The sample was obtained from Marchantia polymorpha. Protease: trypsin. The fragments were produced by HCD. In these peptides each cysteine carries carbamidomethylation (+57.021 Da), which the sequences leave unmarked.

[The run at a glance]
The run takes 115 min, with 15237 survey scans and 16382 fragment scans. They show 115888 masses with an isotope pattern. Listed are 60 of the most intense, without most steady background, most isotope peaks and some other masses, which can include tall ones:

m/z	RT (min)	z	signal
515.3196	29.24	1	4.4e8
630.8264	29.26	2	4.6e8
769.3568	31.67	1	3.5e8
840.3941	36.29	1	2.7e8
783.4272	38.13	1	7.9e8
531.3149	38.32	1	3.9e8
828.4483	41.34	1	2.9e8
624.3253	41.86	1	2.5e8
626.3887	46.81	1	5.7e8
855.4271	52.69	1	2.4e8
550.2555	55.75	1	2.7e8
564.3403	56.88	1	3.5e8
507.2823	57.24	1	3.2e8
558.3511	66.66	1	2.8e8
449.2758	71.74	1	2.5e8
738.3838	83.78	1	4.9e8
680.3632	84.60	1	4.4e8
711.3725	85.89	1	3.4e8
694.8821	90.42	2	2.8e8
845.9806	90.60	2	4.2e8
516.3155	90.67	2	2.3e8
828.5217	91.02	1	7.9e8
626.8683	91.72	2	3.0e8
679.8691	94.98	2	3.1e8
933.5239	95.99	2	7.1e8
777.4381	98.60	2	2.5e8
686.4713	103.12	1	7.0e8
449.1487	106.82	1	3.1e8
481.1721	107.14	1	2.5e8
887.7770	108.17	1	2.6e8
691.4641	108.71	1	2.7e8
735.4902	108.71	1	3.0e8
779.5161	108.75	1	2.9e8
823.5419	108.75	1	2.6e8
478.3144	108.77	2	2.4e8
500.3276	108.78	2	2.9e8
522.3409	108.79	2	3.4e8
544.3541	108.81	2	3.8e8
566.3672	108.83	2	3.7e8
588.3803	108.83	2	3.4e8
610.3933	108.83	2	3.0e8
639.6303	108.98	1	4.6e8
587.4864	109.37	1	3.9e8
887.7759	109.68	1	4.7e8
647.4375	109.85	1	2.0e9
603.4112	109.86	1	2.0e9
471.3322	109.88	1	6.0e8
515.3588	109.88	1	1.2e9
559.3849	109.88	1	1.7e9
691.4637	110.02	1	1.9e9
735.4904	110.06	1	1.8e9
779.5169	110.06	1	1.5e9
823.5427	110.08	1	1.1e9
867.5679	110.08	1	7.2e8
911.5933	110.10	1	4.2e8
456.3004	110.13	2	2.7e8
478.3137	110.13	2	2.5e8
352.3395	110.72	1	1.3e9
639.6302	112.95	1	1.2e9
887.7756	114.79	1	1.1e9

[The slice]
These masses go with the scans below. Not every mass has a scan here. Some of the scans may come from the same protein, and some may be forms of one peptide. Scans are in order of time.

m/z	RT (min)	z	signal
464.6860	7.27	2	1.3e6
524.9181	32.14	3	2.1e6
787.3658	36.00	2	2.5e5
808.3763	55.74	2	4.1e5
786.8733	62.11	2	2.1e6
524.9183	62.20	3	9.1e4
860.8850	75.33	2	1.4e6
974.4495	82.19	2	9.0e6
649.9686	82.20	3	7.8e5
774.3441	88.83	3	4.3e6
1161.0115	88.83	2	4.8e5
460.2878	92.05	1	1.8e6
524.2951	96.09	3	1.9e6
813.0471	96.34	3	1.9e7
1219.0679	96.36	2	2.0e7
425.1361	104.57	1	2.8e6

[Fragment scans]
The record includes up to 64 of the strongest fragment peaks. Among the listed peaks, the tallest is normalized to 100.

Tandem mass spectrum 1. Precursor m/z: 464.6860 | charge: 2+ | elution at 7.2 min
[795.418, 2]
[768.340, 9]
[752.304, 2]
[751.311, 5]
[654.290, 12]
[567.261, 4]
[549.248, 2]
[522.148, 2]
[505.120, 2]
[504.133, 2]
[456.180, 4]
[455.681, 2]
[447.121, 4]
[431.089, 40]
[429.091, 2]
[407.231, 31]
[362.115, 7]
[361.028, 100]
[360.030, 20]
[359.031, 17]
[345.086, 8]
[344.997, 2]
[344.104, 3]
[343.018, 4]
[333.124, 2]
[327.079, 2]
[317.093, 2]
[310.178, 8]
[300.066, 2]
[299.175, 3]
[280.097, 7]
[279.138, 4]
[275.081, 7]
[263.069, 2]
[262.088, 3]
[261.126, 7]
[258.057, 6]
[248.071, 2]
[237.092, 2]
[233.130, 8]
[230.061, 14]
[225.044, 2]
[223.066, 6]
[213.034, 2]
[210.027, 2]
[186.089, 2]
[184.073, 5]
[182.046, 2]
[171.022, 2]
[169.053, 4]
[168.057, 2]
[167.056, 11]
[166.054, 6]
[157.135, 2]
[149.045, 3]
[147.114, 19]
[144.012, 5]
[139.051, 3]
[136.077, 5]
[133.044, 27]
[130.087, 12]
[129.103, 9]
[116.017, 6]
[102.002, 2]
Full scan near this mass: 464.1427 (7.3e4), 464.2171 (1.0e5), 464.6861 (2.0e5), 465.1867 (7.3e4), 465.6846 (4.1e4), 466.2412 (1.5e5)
Peak assignments: 147.114 is y1 | 310.178 is y2 | 407.231 is y3 | 567.261 is y4 | 654.290 is y5 | 768.340 is y6 | 275.081 is b2 | 362.115 is b3 | 522.148 is b4 | 129.103 is y1-H2O | 130.087 is y1-NH3 | 549.248 is y4-H2O | 751.311 is y6-NH3 | 258.057 is b2-NH3 | 344.104 is b3-H2O | 345.086 is b3-NH3 | 504.133 is b4-H2O | 505.120 is b4-NH3 | 133.044 is a1 | 455.681 is precursor-H2O²⁺ | 456.180 is precursor-NH3²⁺ | 136.077 is Y immonium
Best match: CNSCPYK
Match probability: 99%
Alternative assignments: none

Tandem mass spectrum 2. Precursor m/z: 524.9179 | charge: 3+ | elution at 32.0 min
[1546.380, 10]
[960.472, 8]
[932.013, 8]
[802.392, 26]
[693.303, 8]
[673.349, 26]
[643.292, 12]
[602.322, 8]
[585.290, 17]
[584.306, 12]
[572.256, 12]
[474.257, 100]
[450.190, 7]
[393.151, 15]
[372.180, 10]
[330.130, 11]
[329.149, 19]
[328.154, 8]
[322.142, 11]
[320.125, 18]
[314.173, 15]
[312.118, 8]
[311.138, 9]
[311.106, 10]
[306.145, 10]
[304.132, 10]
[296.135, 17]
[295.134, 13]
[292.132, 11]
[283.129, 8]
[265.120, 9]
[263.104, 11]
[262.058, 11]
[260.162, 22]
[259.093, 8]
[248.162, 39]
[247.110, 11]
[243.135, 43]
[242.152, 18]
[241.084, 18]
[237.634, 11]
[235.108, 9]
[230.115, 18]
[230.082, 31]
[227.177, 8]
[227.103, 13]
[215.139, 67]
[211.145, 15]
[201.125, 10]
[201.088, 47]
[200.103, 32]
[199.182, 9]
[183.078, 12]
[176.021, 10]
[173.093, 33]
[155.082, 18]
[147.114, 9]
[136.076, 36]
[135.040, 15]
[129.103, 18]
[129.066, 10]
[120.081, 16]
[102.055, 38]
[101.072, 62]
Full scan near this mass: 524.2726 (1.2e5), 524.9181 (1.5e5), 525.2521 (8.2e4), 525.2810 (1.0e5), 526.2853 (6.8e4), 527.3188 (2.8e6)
Peak assignments: 147.114 is y1 | 248.162 is y2 | 474.257 is y4 | 237.634 is y4²⁺ | 602.322 is y5 | 673.349 is y6 | 802.392 is y7 | 201.088 is b2 | 314.173 is b3 | 572.256 is b5 | 643.292 is b6 | 129.103 is y1-H2O | 584.306 is y5-H2O | 585.290 is y5-NH3 | 183.078 is b2-H2O | 173.093 is a2 | 311.138 is EAQ-H2O internal | 312.118 is EEA-H2O internal | 328.154 is PET internal | 329.149 is EAQ internal | 330.130 is EEA internal | 372.180 is EIE internal | 101.072 is Q immonium | 102.055 is E immonium
Best match: AEIEEAQEAQPETK
Match probability: 99%
Alternative assignments: none

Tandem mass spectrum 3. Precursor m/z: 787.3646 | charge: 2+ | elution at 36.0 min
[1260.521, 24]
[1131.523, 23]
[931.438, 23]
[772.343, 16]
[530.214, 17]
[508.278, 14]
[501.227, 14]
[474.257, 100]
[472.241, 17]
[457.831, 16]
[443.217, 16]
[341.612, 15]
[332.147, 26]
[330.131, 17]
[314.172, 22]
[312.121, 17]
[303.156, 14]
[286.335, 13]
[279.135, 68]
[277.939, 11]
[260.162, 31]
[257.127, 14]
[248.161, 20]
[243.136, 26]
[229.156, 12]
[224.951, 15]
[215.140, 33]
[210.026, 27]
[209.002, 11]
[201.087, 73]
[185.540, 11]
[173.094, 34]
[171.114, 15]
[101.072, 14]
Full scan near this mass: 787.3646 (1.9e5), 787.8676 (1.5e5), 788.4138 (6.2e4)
Compared with scan 2, this peptide measures about 0.98 Da heavier. Shared peaks include that scan's b2, b3, y2 and y4.
Peak assignments: 248.161 is y2 | 474.257 is y4 | 931.438 is y8 | 1131.523 is y10 | 201.087 is b2 | 314.172 is b3 | 443.217 is b4 | 772.343 is b7 | 173.094 is a2 | 312.121 is EEA-H2O internal | 330.131 is EEA internal | 101.072 is Q immonium
Best match: AEIEEAQ[Deamidated]EAQPETK
Match probability: 60%
Alternative assignments: AEIEEAQEAQ[Deamidated]PETK [40%]

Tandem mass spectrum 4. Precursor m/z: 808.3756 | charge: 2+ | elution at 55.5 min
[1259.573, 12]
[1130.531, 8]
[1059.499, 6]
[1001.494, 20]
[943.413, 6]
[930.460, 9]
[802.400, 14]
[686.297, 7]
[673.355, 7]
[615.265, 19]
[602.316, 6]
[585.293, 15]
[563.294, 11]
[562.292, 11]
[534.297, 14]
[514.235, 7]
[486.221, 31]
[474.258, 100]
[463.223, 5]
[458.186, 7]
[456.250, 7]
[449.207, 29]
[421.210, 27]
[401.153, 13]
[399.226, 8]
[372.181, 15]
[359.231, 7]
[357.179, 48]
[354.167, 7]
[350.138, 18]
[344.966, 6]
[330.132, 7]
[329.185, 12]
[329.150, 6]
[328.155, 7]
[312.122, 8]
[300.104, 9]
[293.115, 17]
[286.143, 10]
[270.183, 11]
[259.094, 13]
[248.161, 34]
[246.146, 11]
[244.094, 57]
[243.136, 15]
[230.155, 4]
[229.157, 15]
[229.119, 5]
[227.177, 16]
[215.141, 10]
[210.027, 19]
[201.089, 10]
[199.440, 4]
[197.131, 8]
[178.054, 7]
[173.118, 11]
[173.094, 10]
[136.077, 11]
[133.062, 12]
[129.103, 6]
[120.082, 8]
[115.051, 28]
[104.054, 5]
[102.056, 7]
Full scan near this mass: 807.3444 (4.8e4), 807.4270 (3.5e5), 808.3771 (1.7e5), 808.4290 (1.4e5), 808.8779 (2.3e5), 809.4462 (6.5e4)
Relative to scan 2, this peptide measures about 43.00 Da heavier. The peaks in common include scan 2's y2, y4, y5, y6 and y7. Moved by the same mass: that scan's b2 to 244.094, b3 to 357.179, b5 to 615.265, b6 to 686.297.
Peak assignments: 248.161 is y2 | 474.258 is y4 | 602.316 is y5 | 673.355 is y6 | 802.400 is y7 | 930.460 is y8 | 1001.494 is y9 | 1130.531 is y10 | 1259.573 is y11 | 115.051 is b1 | 244.094 is b2 | 357.179 is b3 | 486.221 is b4 | 615.265 is b5 | 686.297 is b6 | 943.413 is b8 | 129.103 is y1-H2O | 456.250 is y4-H2O | 585.293 is y5-NH3 | 329.185 is a3 | 173.094 is EA-CO internal | 201.089 is EA internal | 215.141 is EI-CO internal | 243.136 is EI internal | 259.094 is EE internal | 312.122 is EEA-H2O internal | 329.150 is EAQ internal | 330.132 is EEA internal | 354.167 is EIE-H2O internal | 372.181 is EIE internal | 102.056 is E immonium
Best match: [Carbamyl]-AEIEEAQEAQPETK
Match probability: 90%
Alternative assignments: none

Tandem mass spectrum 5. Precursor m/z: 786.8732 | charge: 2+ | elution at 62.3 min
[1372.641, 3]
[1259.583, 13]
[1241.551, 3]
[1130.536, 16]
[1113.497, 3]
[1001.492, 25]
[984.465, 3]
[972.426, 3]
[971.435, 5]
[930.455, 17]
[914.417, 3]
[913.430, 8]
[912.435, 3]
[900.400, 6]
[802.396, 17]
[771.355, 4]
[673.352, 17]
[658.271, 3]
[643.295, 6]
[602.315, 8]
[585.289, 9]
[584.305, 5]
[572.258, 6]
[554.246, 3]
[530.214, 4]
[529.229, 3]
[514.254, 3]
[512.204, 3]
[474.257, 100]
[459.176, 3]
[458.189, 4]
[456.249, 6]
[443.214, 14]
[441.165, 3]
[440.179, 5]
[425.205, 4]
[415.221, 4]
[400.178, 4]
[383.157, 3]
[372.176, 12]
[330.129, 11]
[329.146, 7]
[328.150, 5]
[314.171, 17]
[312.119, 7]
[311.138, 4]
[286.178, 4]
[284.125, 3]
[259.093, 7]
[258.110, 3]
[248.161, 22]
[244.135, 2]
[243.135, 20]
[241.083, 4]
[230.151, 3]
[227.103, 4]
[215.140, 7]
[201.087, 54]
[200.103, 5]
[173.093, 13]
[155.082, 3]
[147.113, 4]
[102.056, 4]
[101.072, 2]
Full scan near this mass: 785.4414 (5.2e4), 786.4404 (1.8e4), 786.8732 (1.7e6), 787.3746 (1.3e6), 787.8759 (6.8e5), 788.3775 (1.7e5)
Same neutral mass as scan 2, in a different charge state, but 30 min later. Shared peaks include scan 2's b5, b6, y1, y2, y4, y5, y6 and y7.
Peak assignments: 147.113 is y1 | 248.161 is y2 | 474.257 is y4 | 602.315 is y5 | 673.352 is y6 | 802.396 is y7 | 930.455 is y8 | 1001.492 is y9 | 1130.536 is y10 | 1259.583 is y11 | 201.087 is b2 | 314.171 is b3 | 443.214 is b4 | 572.258 is b5 | 643.295 is b6 | 771.355 is b7 | 900.400 is b8 | 971.435 is b9 | 230.151 is y2-H2O | 456.249 is y4-H2O | 584.305 is y5-H2O | 585.289 is y5-NH3 | 913.430 is y8-NH3 | 984.465 is y9-NH3 | 425.205 is b4-H2O | 554.246 is b5-H2O | 173.093 is a2 | 286.178 is a3 | 415.221 is a4 | 200.103 is AQ internal | 215.140 is EI-CO internal | 227.103 is PE internal | 241.083 is EE-H2O internal | 243.135 is EI internal | 258.110 is QE internal | 259.093 is EE internal | 311.138 is EAQ-H2O internal | 312.119 is EEA-H2O internal | 328.150 is PET internal | 329.146 is EAQ internal | 330.129 is EEA internal | 372.176 is EIE internal | 458.189 is EEAQ internal | 101.072 is Q immonium | 102.056 is E immonium
Best match: AEIEEAQEAQPETK
Match probability: 99%
Alternative assignments: none

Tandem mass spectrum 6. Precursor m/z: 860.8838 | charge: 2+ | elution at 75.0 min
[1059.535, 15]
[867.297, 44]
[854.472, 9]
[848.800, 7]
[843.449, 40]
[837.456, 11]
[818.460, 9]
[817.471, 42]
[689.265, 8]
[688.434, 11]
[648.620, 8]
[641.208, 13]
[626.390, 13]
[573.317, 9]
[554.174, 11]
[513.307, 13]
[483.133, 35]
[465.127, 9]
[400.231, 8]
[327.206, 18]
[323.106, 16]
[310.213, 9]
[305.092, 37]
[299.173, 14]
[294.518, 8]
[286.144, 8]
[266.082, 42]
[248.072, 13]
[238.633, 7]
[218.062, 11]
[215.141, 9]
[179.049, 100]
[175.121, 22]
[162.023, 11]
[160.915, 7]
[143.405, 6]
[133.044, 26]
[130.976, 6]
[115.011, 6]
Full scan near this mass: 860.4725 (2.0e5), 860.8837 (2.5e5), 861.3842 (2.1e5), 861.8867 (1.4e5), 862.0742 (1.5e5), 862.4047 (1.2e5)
Peak assignments: 179.049 is y1 | 266.082 is y2 | 323.106 is y3 | 483.133 is y4 | 554.174 is y5 | 641.208 is y6 | 867.297 is y8 | 215.141 is b2 | 513.307 is b5 | 626.390 is b6 | 854.472 is b8 | 248.072 is y2-H2O | 305.092 is y3-H2O | 465.127 is y4-H2O | 310.213 is b3-H2O | 837.456 is b8-NH3 | 218.062 is CG internal | 299.173 is LGQ internal | 133.044 is C(cam) immonium
Best match: LTLGQINNPESACGSC
Match probability: 99%
Alternative assignments: none

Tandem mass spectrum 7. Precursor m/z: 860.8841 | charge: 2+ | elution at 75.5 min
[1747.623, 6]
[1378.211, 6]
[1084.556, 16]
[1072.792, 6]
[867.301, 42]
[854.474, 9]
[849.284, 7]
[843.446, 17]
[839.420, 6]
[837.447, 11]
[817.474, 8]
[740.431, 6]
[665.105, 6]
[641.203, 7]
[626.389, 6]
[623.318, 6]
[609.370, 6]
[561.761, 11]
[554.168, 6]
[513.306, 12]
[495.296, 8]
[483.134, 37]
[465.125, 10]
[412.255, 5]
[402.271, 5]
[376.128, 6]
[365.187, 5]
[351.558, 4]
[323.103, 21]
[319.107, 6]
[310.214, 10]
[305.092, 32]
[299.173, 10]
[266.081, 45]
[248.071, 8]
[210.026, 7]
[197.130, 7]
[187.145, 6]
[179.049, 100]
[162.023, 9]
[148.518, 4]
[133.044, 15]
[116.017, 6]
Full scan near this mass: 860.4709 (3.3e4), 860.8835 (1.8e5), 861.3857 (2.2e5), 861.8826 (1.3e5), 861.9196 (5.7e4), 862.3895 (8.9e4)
Same precursor as scan 6. Recurring here: that scan's b8, y1, y2, y3, y4, y5, y6 and y8.
Peak assignments: 179.049 is y1 | 266.081 is y2 | 323.103 is y3 | 483.134 is y4 | 554.168 is y5 | 641.203 is y6 | 867.301 is y8 | 513.306 is b5 | 626.389 is b6 | 740.431 is b7 | 854.474 is b8 | 248.071 is y2-H2O | 305.092 is y3-H2O | 465.125 is y4-H2O | 849.284 is y8-H2O | 197.130 is b2-H2O | 310.214 is b3-H2O | 495.296 is b5-H2O | 837.447 is b8-NH3 | 187.145 is a2 | 299.173 is LGQ internal | 319.107 is SAC internal | 376.128 is SACG internal | 412.255 is LGQI internal | 133.044 is C(cam) immonium
Best match: LTLGQINNPESACGSC
Match probability: 99%
Alternative assignments: none

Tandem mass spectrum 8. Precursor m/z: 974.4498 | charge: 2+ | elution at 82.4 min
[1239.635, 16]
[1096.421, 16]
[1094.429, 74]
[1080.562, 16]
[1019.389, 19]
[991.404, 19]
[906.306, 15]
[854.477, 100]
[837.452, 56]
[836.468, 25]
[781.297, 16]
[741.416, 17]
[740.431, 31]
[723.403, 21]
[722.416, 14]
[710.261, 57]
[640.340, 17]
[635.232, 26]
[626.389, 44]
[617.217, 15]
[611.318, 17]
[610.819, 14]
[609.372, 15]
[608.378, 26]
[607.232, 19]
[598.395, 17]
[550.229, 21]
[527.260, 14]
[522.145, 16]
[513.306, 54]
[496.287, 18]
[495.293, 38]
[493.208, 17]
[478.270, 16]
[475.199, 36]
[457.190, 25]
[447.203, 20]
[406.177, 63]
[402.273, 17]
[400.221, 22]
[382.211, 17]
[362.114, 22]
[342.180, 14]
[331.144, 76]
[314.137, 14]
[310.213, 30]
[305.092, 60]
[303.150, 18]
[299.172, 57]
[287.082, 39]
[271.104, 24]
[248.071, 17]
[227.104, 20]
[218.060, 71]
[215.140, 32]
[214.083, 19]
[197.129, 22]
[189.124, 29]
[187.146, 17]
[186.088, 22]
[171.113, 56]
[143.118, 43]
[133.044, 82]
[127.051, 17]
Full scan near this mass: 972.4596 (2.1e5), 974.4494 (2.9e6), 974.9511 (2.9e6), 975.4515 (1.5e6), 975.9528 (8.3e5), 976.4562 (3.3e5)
Compared with scan 7, this peptide measures about 227.13 Da heavier. The peaks in common include scan 7's b5, b6, b7 and b8. Moved by the same mass: that scan's y1 to 406.177 (y4 here), y2 to 493.208 (y5 here), y3 to 550.229 (y6 here), y4 to 710.261 (y7 here), y5 to 781.297 (y8 here).
Peak assignments: 189.124 is y2 | 406.177 is y4 | 493.208 is y5 | 550.229 is y6 | 710.261 is y7 | 781.297 is y8 | 1094.429 is y11 | 215.140 is b2 | 513.306 is b5 | 626.389 is b6 | 740.431 is b7 | 854.477 is b8 | 1080.562 is b10 | 171.113 is y2-H2O | 475.199 is y5-H2O | 197.129 is b2-H2O | 310.213 is b3-H2O | 495.293 is b5-H2O | 608.378 is b6-H2O | 722.416 is b7-H2O | 723.403 is b7-NH3 | 836.468 is b8-H2O | 837.452 is b8-NH3 | 187.146 is a2 | 598.395 is a6 | 186.088 is GQ internal | 218.060 is CG internal | 227.104 is PE internal | 248.071 is SC internal | 287.082 is CGS-H2O internal | 299.172 is LGQ internal | 305.092 is CGS internal | 314.137 is PES internal | 331.144 is CGL internal | 342.180 is INN internal | 362.114 is GSCG internal | 400.221 is TLGQ internal | 133.044 is C(cam) immonium
Best match: LTLGQINNPESACGSCGLG
Match probability: 99%
Alternative assignments: none

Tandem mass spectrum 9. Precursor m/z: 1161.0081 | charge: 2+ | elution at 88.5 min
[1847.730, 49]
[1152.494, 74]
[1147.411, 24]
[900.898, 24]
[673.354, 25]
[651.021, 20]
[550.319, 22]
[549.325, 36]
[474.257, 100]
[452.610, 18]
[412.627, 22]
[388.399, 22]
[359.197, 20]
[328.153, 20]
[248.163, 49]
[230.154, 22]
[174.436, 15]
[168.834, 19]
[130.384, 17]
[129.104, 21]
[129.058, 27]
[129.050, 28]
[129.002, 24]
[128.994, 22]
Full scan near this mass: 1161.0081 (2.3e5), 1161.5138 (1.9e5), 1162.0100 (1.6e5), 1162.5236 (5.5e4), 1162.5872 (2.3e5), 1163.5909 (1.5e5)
Relative to scan 2, this peptide measures about 748.27 Da heavier. The peaks in common include scan 2's y2, y4 and y6.
Peak assignments: 248.163 is y2 | 474.257 is y4 | 673.354 is y6 | 1847.730 is b16 | 129.104 is y1-H2O | 230.154 is y2-H2O | 359.197 is y3-H2O | 1152.494 is precursor-NH3²⁺ | 328.153 is PET internal
Best match: NCTCGRAEIEEAQEAQPETK
Match probability: 60%
Alternative assignments: none

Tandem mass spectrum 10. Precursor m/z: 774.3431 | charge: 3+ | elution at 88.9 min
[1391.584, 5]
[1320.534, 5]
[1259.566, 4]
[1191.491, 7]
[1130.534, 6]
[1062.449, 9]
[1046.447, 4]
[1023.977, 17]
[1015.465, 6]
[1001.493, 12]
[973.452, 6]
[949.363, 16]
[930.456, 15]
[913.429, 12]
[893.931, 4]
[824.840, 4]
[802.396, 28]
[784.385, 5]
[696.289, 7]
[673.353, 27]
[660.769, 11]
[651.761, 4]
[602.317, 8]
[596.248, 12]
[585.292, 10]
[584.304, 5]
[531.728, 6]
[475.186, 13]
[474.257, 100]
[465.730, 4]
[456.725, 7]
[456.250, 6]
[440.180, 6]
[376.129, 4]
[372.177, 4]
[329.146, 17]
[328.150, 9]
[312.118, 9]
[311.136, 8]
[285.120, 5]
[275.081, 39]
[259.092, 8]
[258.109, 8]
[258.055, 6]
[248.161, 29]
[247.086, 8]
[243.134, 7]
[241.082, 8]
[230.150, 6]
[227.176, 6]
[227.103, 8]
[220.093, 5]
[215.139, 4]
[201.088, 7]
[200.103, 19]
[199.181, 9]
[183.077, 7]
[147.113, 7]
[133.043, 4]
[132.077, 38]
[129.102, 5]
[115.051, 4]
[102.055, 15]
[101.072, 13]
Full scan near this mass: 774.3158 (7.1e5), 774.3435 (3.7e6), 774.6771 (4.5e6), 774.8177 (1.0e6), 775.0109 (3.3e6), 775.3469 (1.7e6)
Relative to scan 2, this peptide measures about 748.28 Da heavier. Shared peaks include scan 2's y1, y2, y4, y5, y6 and y7. Shifted by that mass: that scan's b2 to 949.363 (b8 here), b3 to 1062.449 (b9 here), b5 to 1320.534 (b11 here).
Peak assignments: 147.113 is y1 | 248.161 is y2 | 474.257 is y4 | 602.317 is y5 | 673.353 is y6 | 802.396 is y7 | 930.456 is y8 | 465.730 is y8²⁺ | 1001.493 is y9 | 1130.534 is y10 | 973.452 is y17²⁺ | 1023.977 is y18²⁺ | 275.081 is b2 | 376.129 is b3 | 949.363 is b8 | 475.186 is b8²⁺ | 1062.449 is b9 | 531.728 is b9²⁺ | 1191.491 is b10 | 596.248 is b10²⁺ | 1320.534 is b11 | 660.769 is b11²⁺ | 696.289 is b12²⁺ | 824.840 is b14²⁺ | 129.102 is y1-H2O | 230.150 is y2-H2O | 456.250 is y4-H2O | 584.304 is y5-H2O | 585.292 is y5-NH3 | 784.385 is y7-H2O | 913.429 is y8-NH3 | 456.725 is y8-H2O²⁺ | 1015.465 is y18-NH3²⁺ | 258.055 is b2-NH3 | 651.761 is b11-H2O²⁺ | 247.086 is a2 | 183.077 is AE-H2O internal | 200.103 is AQ internal | 201.088 is AE internal | 215.139 is EI-CO internal | 227.103 is PE internal | 241.082 is EE-H2O internal | 243.134 is EI internal | 258.109 is QE internal | 259.092 is EE internal | 311.136 is EAQ-H2O internal | 328.150 is PET internal | 329.146 is EAQ internal | 372.177 is EIE internal | 101.072 is Q immonium | 102.055 is E immonium | 133.043 is C(cam) immonium
Best match: NCTCGRAEIEEAQEAQPETK
Match probability: 99%
Alternative assignments: none

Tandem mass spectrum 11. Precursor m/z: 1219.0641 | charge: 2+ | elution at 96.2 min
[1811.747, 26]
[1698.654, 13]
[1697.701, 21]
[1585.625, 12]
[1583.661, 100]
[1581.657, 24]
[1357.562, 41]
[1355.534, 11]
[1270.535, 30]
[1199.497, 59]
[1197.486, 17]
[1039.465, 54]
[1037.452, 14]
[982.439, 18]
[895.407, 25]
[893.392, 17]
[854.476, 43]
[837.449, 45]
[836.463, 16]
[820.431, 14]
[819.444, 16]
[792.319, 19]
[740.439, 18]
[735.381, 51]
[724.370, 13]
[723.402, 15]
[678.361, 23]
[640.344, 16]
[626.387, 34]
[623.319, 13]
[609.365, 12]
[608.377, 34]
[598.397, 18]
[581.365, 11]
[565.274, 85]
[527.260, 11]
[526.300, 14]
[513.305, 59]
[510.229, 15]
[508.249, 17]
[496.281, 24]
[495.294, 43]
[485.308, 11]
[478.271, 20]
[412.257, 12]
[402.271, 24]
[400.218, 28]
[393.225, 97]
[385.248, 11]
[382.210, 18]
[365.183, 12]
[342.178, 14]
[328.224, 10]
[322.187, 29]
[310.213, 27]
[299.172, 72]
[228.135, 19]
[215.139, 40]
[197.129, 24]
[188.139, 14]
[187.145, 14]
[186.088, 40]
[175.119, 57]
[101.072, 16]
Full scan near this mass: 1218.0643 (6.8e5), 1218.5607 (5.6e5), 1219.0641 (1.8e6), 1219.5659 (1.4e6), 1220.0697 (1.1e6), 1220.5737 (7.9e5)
Against scan 8, the neutral mass is about 489.23 Da heavier. The peaks in common include scan 8's b2, b5, b6, b7 and b8. Moved by the same mass: scan 8's y2 to 678.361 (y6 here), y4 to 895.407 (y8 here), y5 to 982.439 (y9 here), y6 to 1039.465 (y10 here), y7 to 1199.497 (y11 here).
Peak assignments: 175.119 is y1 | 322.187 is y2 | 393.225 is y3 | 508.249 is y4 | 565.274 is y5 | 678.361 is y6 | 735.381 is y7 | 895.407 is y8 | 982.439 is y9 | 1039.465 is y10 | 1199.497 is y11 | 1270.535 is y12 | 1357.562 is y13 | 1583.661 is y15 | 1697.701 is y16 | 1811.747 is y17 | 215.139 is b2 | 328.224 is b3 | 385.248 is b4 | 513.305 is b5 | 626.387 is b6 | 740.439 is b7 | 854.476 is b8 | 197.129 is b2-H2O | 310.213 is b3-H2O | 495.294 is b5-H2O | 496.281 is b5-NH3 | 608.377 is b6-H2O | 609.365 is b6-NH3 | 723.402 is b7-NH3 | 836.463 is b8-H2O | 837.449 is b8-NH3 | 187.145 is a2 | 485.308 is a5 | 598.397 is a6 | 186.088 is GQ internal | 228.135 is IN internal | 299.172 is LGQ internal | 342.178 is INN internal | 400.218 is TLGQ internal | 412.257 is LGQI internal | 101.072 is Q immonium
Best match: LTLGQINNPESACGSCGLGDAFR
Match probability: 99%
Alternative assignments: none

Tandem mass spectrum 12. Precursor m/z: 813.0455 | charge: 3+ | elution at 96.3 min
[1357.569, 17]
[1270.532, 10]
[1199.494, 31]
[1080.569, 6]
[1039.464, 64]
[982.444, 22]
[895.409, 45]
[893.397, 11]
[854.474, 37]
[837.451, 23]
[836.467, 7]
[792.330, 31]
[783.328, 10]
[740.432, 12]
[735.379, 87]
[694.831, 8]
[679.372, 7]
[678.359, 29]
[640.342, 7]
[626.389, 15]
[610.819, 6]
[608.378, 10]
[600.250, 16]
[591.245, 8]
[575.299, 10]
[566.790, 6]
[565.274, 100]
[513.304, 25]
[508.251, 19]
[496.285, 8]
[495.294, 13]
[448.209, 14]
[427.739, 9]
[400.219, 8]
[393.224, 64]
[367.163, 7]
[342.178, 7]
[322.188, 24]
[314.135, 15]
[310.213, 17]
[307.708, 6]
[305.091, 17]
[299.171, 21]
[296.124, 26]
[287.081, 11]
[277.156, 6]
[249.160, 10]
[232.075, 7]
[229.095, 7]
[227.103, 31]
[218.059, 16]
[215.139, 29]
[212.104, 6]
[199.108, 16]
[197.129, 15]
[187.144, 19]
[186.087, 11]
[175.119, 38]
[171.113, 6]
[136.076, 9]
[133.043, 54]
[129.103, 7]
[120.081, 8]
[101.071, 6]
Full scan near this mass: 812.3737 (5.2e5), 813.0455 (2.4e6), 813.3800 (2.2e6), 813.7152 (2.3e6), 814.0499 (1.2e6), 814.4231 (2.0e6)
Same neutral mass as scan 11, at another charge and at about the same time. Recurring here: scan 11's y6, y7, y8, y9, y10, y11, y12 and y13.
Peak assignments: 175.119 is y1 | 322.188 is y2 | 393.224 is y3 | 508.251 is y4 | 565.274 is y5 | 678.359 is y6 | 735.379 is y7 | 895.409 is y8 | 448.209 is y8²⁺ | 982.444 is y9 | 1039.464 is y10 | 1199.494 is y11 | 600.250 is y11²⁺ | 1270.532 is y12 | 1357.569 is y13 | 792.330 is y15²⁺ | 215.139 is b2 | 513.304 is b5 | 626.389 is b6 | 740.432 is b7 | 854.474 is b8 | 1080.569 is b10 | 591.245 is y11-H2O²⁺ | 783.328 is y15-H2O²⁺ | 197.129 is b2-H2O | 310.213 is b3-H2O | 495.294 is b5-H2O | 608.378 is b6-H2O | 836.467 is b8-H2O | 837.451 is b8-NH3 | 187.144 is a2 | 171.113 is LG internal | 186.087 is GQ internal | 199.108 is PE-CO internal | 212.104 is NP internal | 218.059 is CG internal | 227.103 is PE internal | 229.095 is NN internal | 232.075 is AC internal | 287.081 is CGS-H2O internal | 296.124 is PES-H2O internal | 299.171 is LGQ internal | 305.091 is CGS internal | 314.135 is PES internal | 342.178 is INN internal | 400.219 is TLGQ internal | 101.071 is Q immonium | 120.081 is F immonium | 133.043 is C(cam) immonium
Best match: LTLGQINNPESACGSCGLGDAFR
Match probability: 99%
Alternative assignments: none

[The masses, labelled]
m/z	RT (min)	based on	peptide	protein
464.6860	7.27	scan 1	CNSCPYK	Anamorsin homolog (A0AAF6BI97)
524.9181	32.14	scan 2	AEIEEAQEAQPETK	Anamorsin homolog (A0AAF6BI97)
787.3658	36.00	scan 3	AEIEEAQ[Deamidated]EAQPETK (site uncertain)	Anamorsin homolog (A0AAF6BI97)
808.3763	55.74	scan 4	[Carbamyl]-AEIEEAQEAQPETK	Anamorsin homolog (A0AAF6BI97)
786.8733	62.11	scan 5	AEIEEAQEAQPETK	Anamorsin homolog (A0AAF6BI97)
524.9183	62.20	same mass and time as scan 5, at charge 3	AEIEEAQEAQPETK	Anamorsin homolog (A0AAF6BI97)
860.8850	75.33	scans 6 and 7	LTLGQINNPESACGSC	Anamorsin homolog (A0AAF6BI97)
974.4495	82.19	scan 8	LTLGQINNPESACGSCGLG	Anamorsin homolog (A0AAF6BI97)
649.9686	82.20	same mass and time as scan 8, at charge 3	LTLGQINNPESACGSCGLG	Anamorsin homolog (A0AAF6BI97)
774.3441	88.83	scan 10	NCTCGRAEIEEAQEAQPETK	Anamorsin homolog (A0AAF6BI97)
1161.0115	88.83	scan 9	NCTCGRAEIEEAQEAQPETK (uncertain)	Anamorsin homolog (A0AAF6BI97), if the peptide is right
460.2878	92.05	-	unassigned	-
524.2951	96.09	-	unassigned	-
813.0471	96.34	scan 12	LTLGQINNPESACGSCGLGDAFR	Anamorsin homolog (A0AAF6BI97)
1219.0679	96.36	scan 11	LTLGQINNPESACGSCGLGDAFR	Anamorsin homolog (A0AAF6BI97)
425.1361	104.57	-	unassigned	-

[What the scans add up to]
- Scans 1, 2, 3, 4, 5, 6, 7, 8, 10, 11 and 12: 6 peptides of Anamorsin homolog (Mp_5g14280, A0AAF6BI97). These scans cover residues 265-314 of its 336 residues. Scan 9 may belong here too.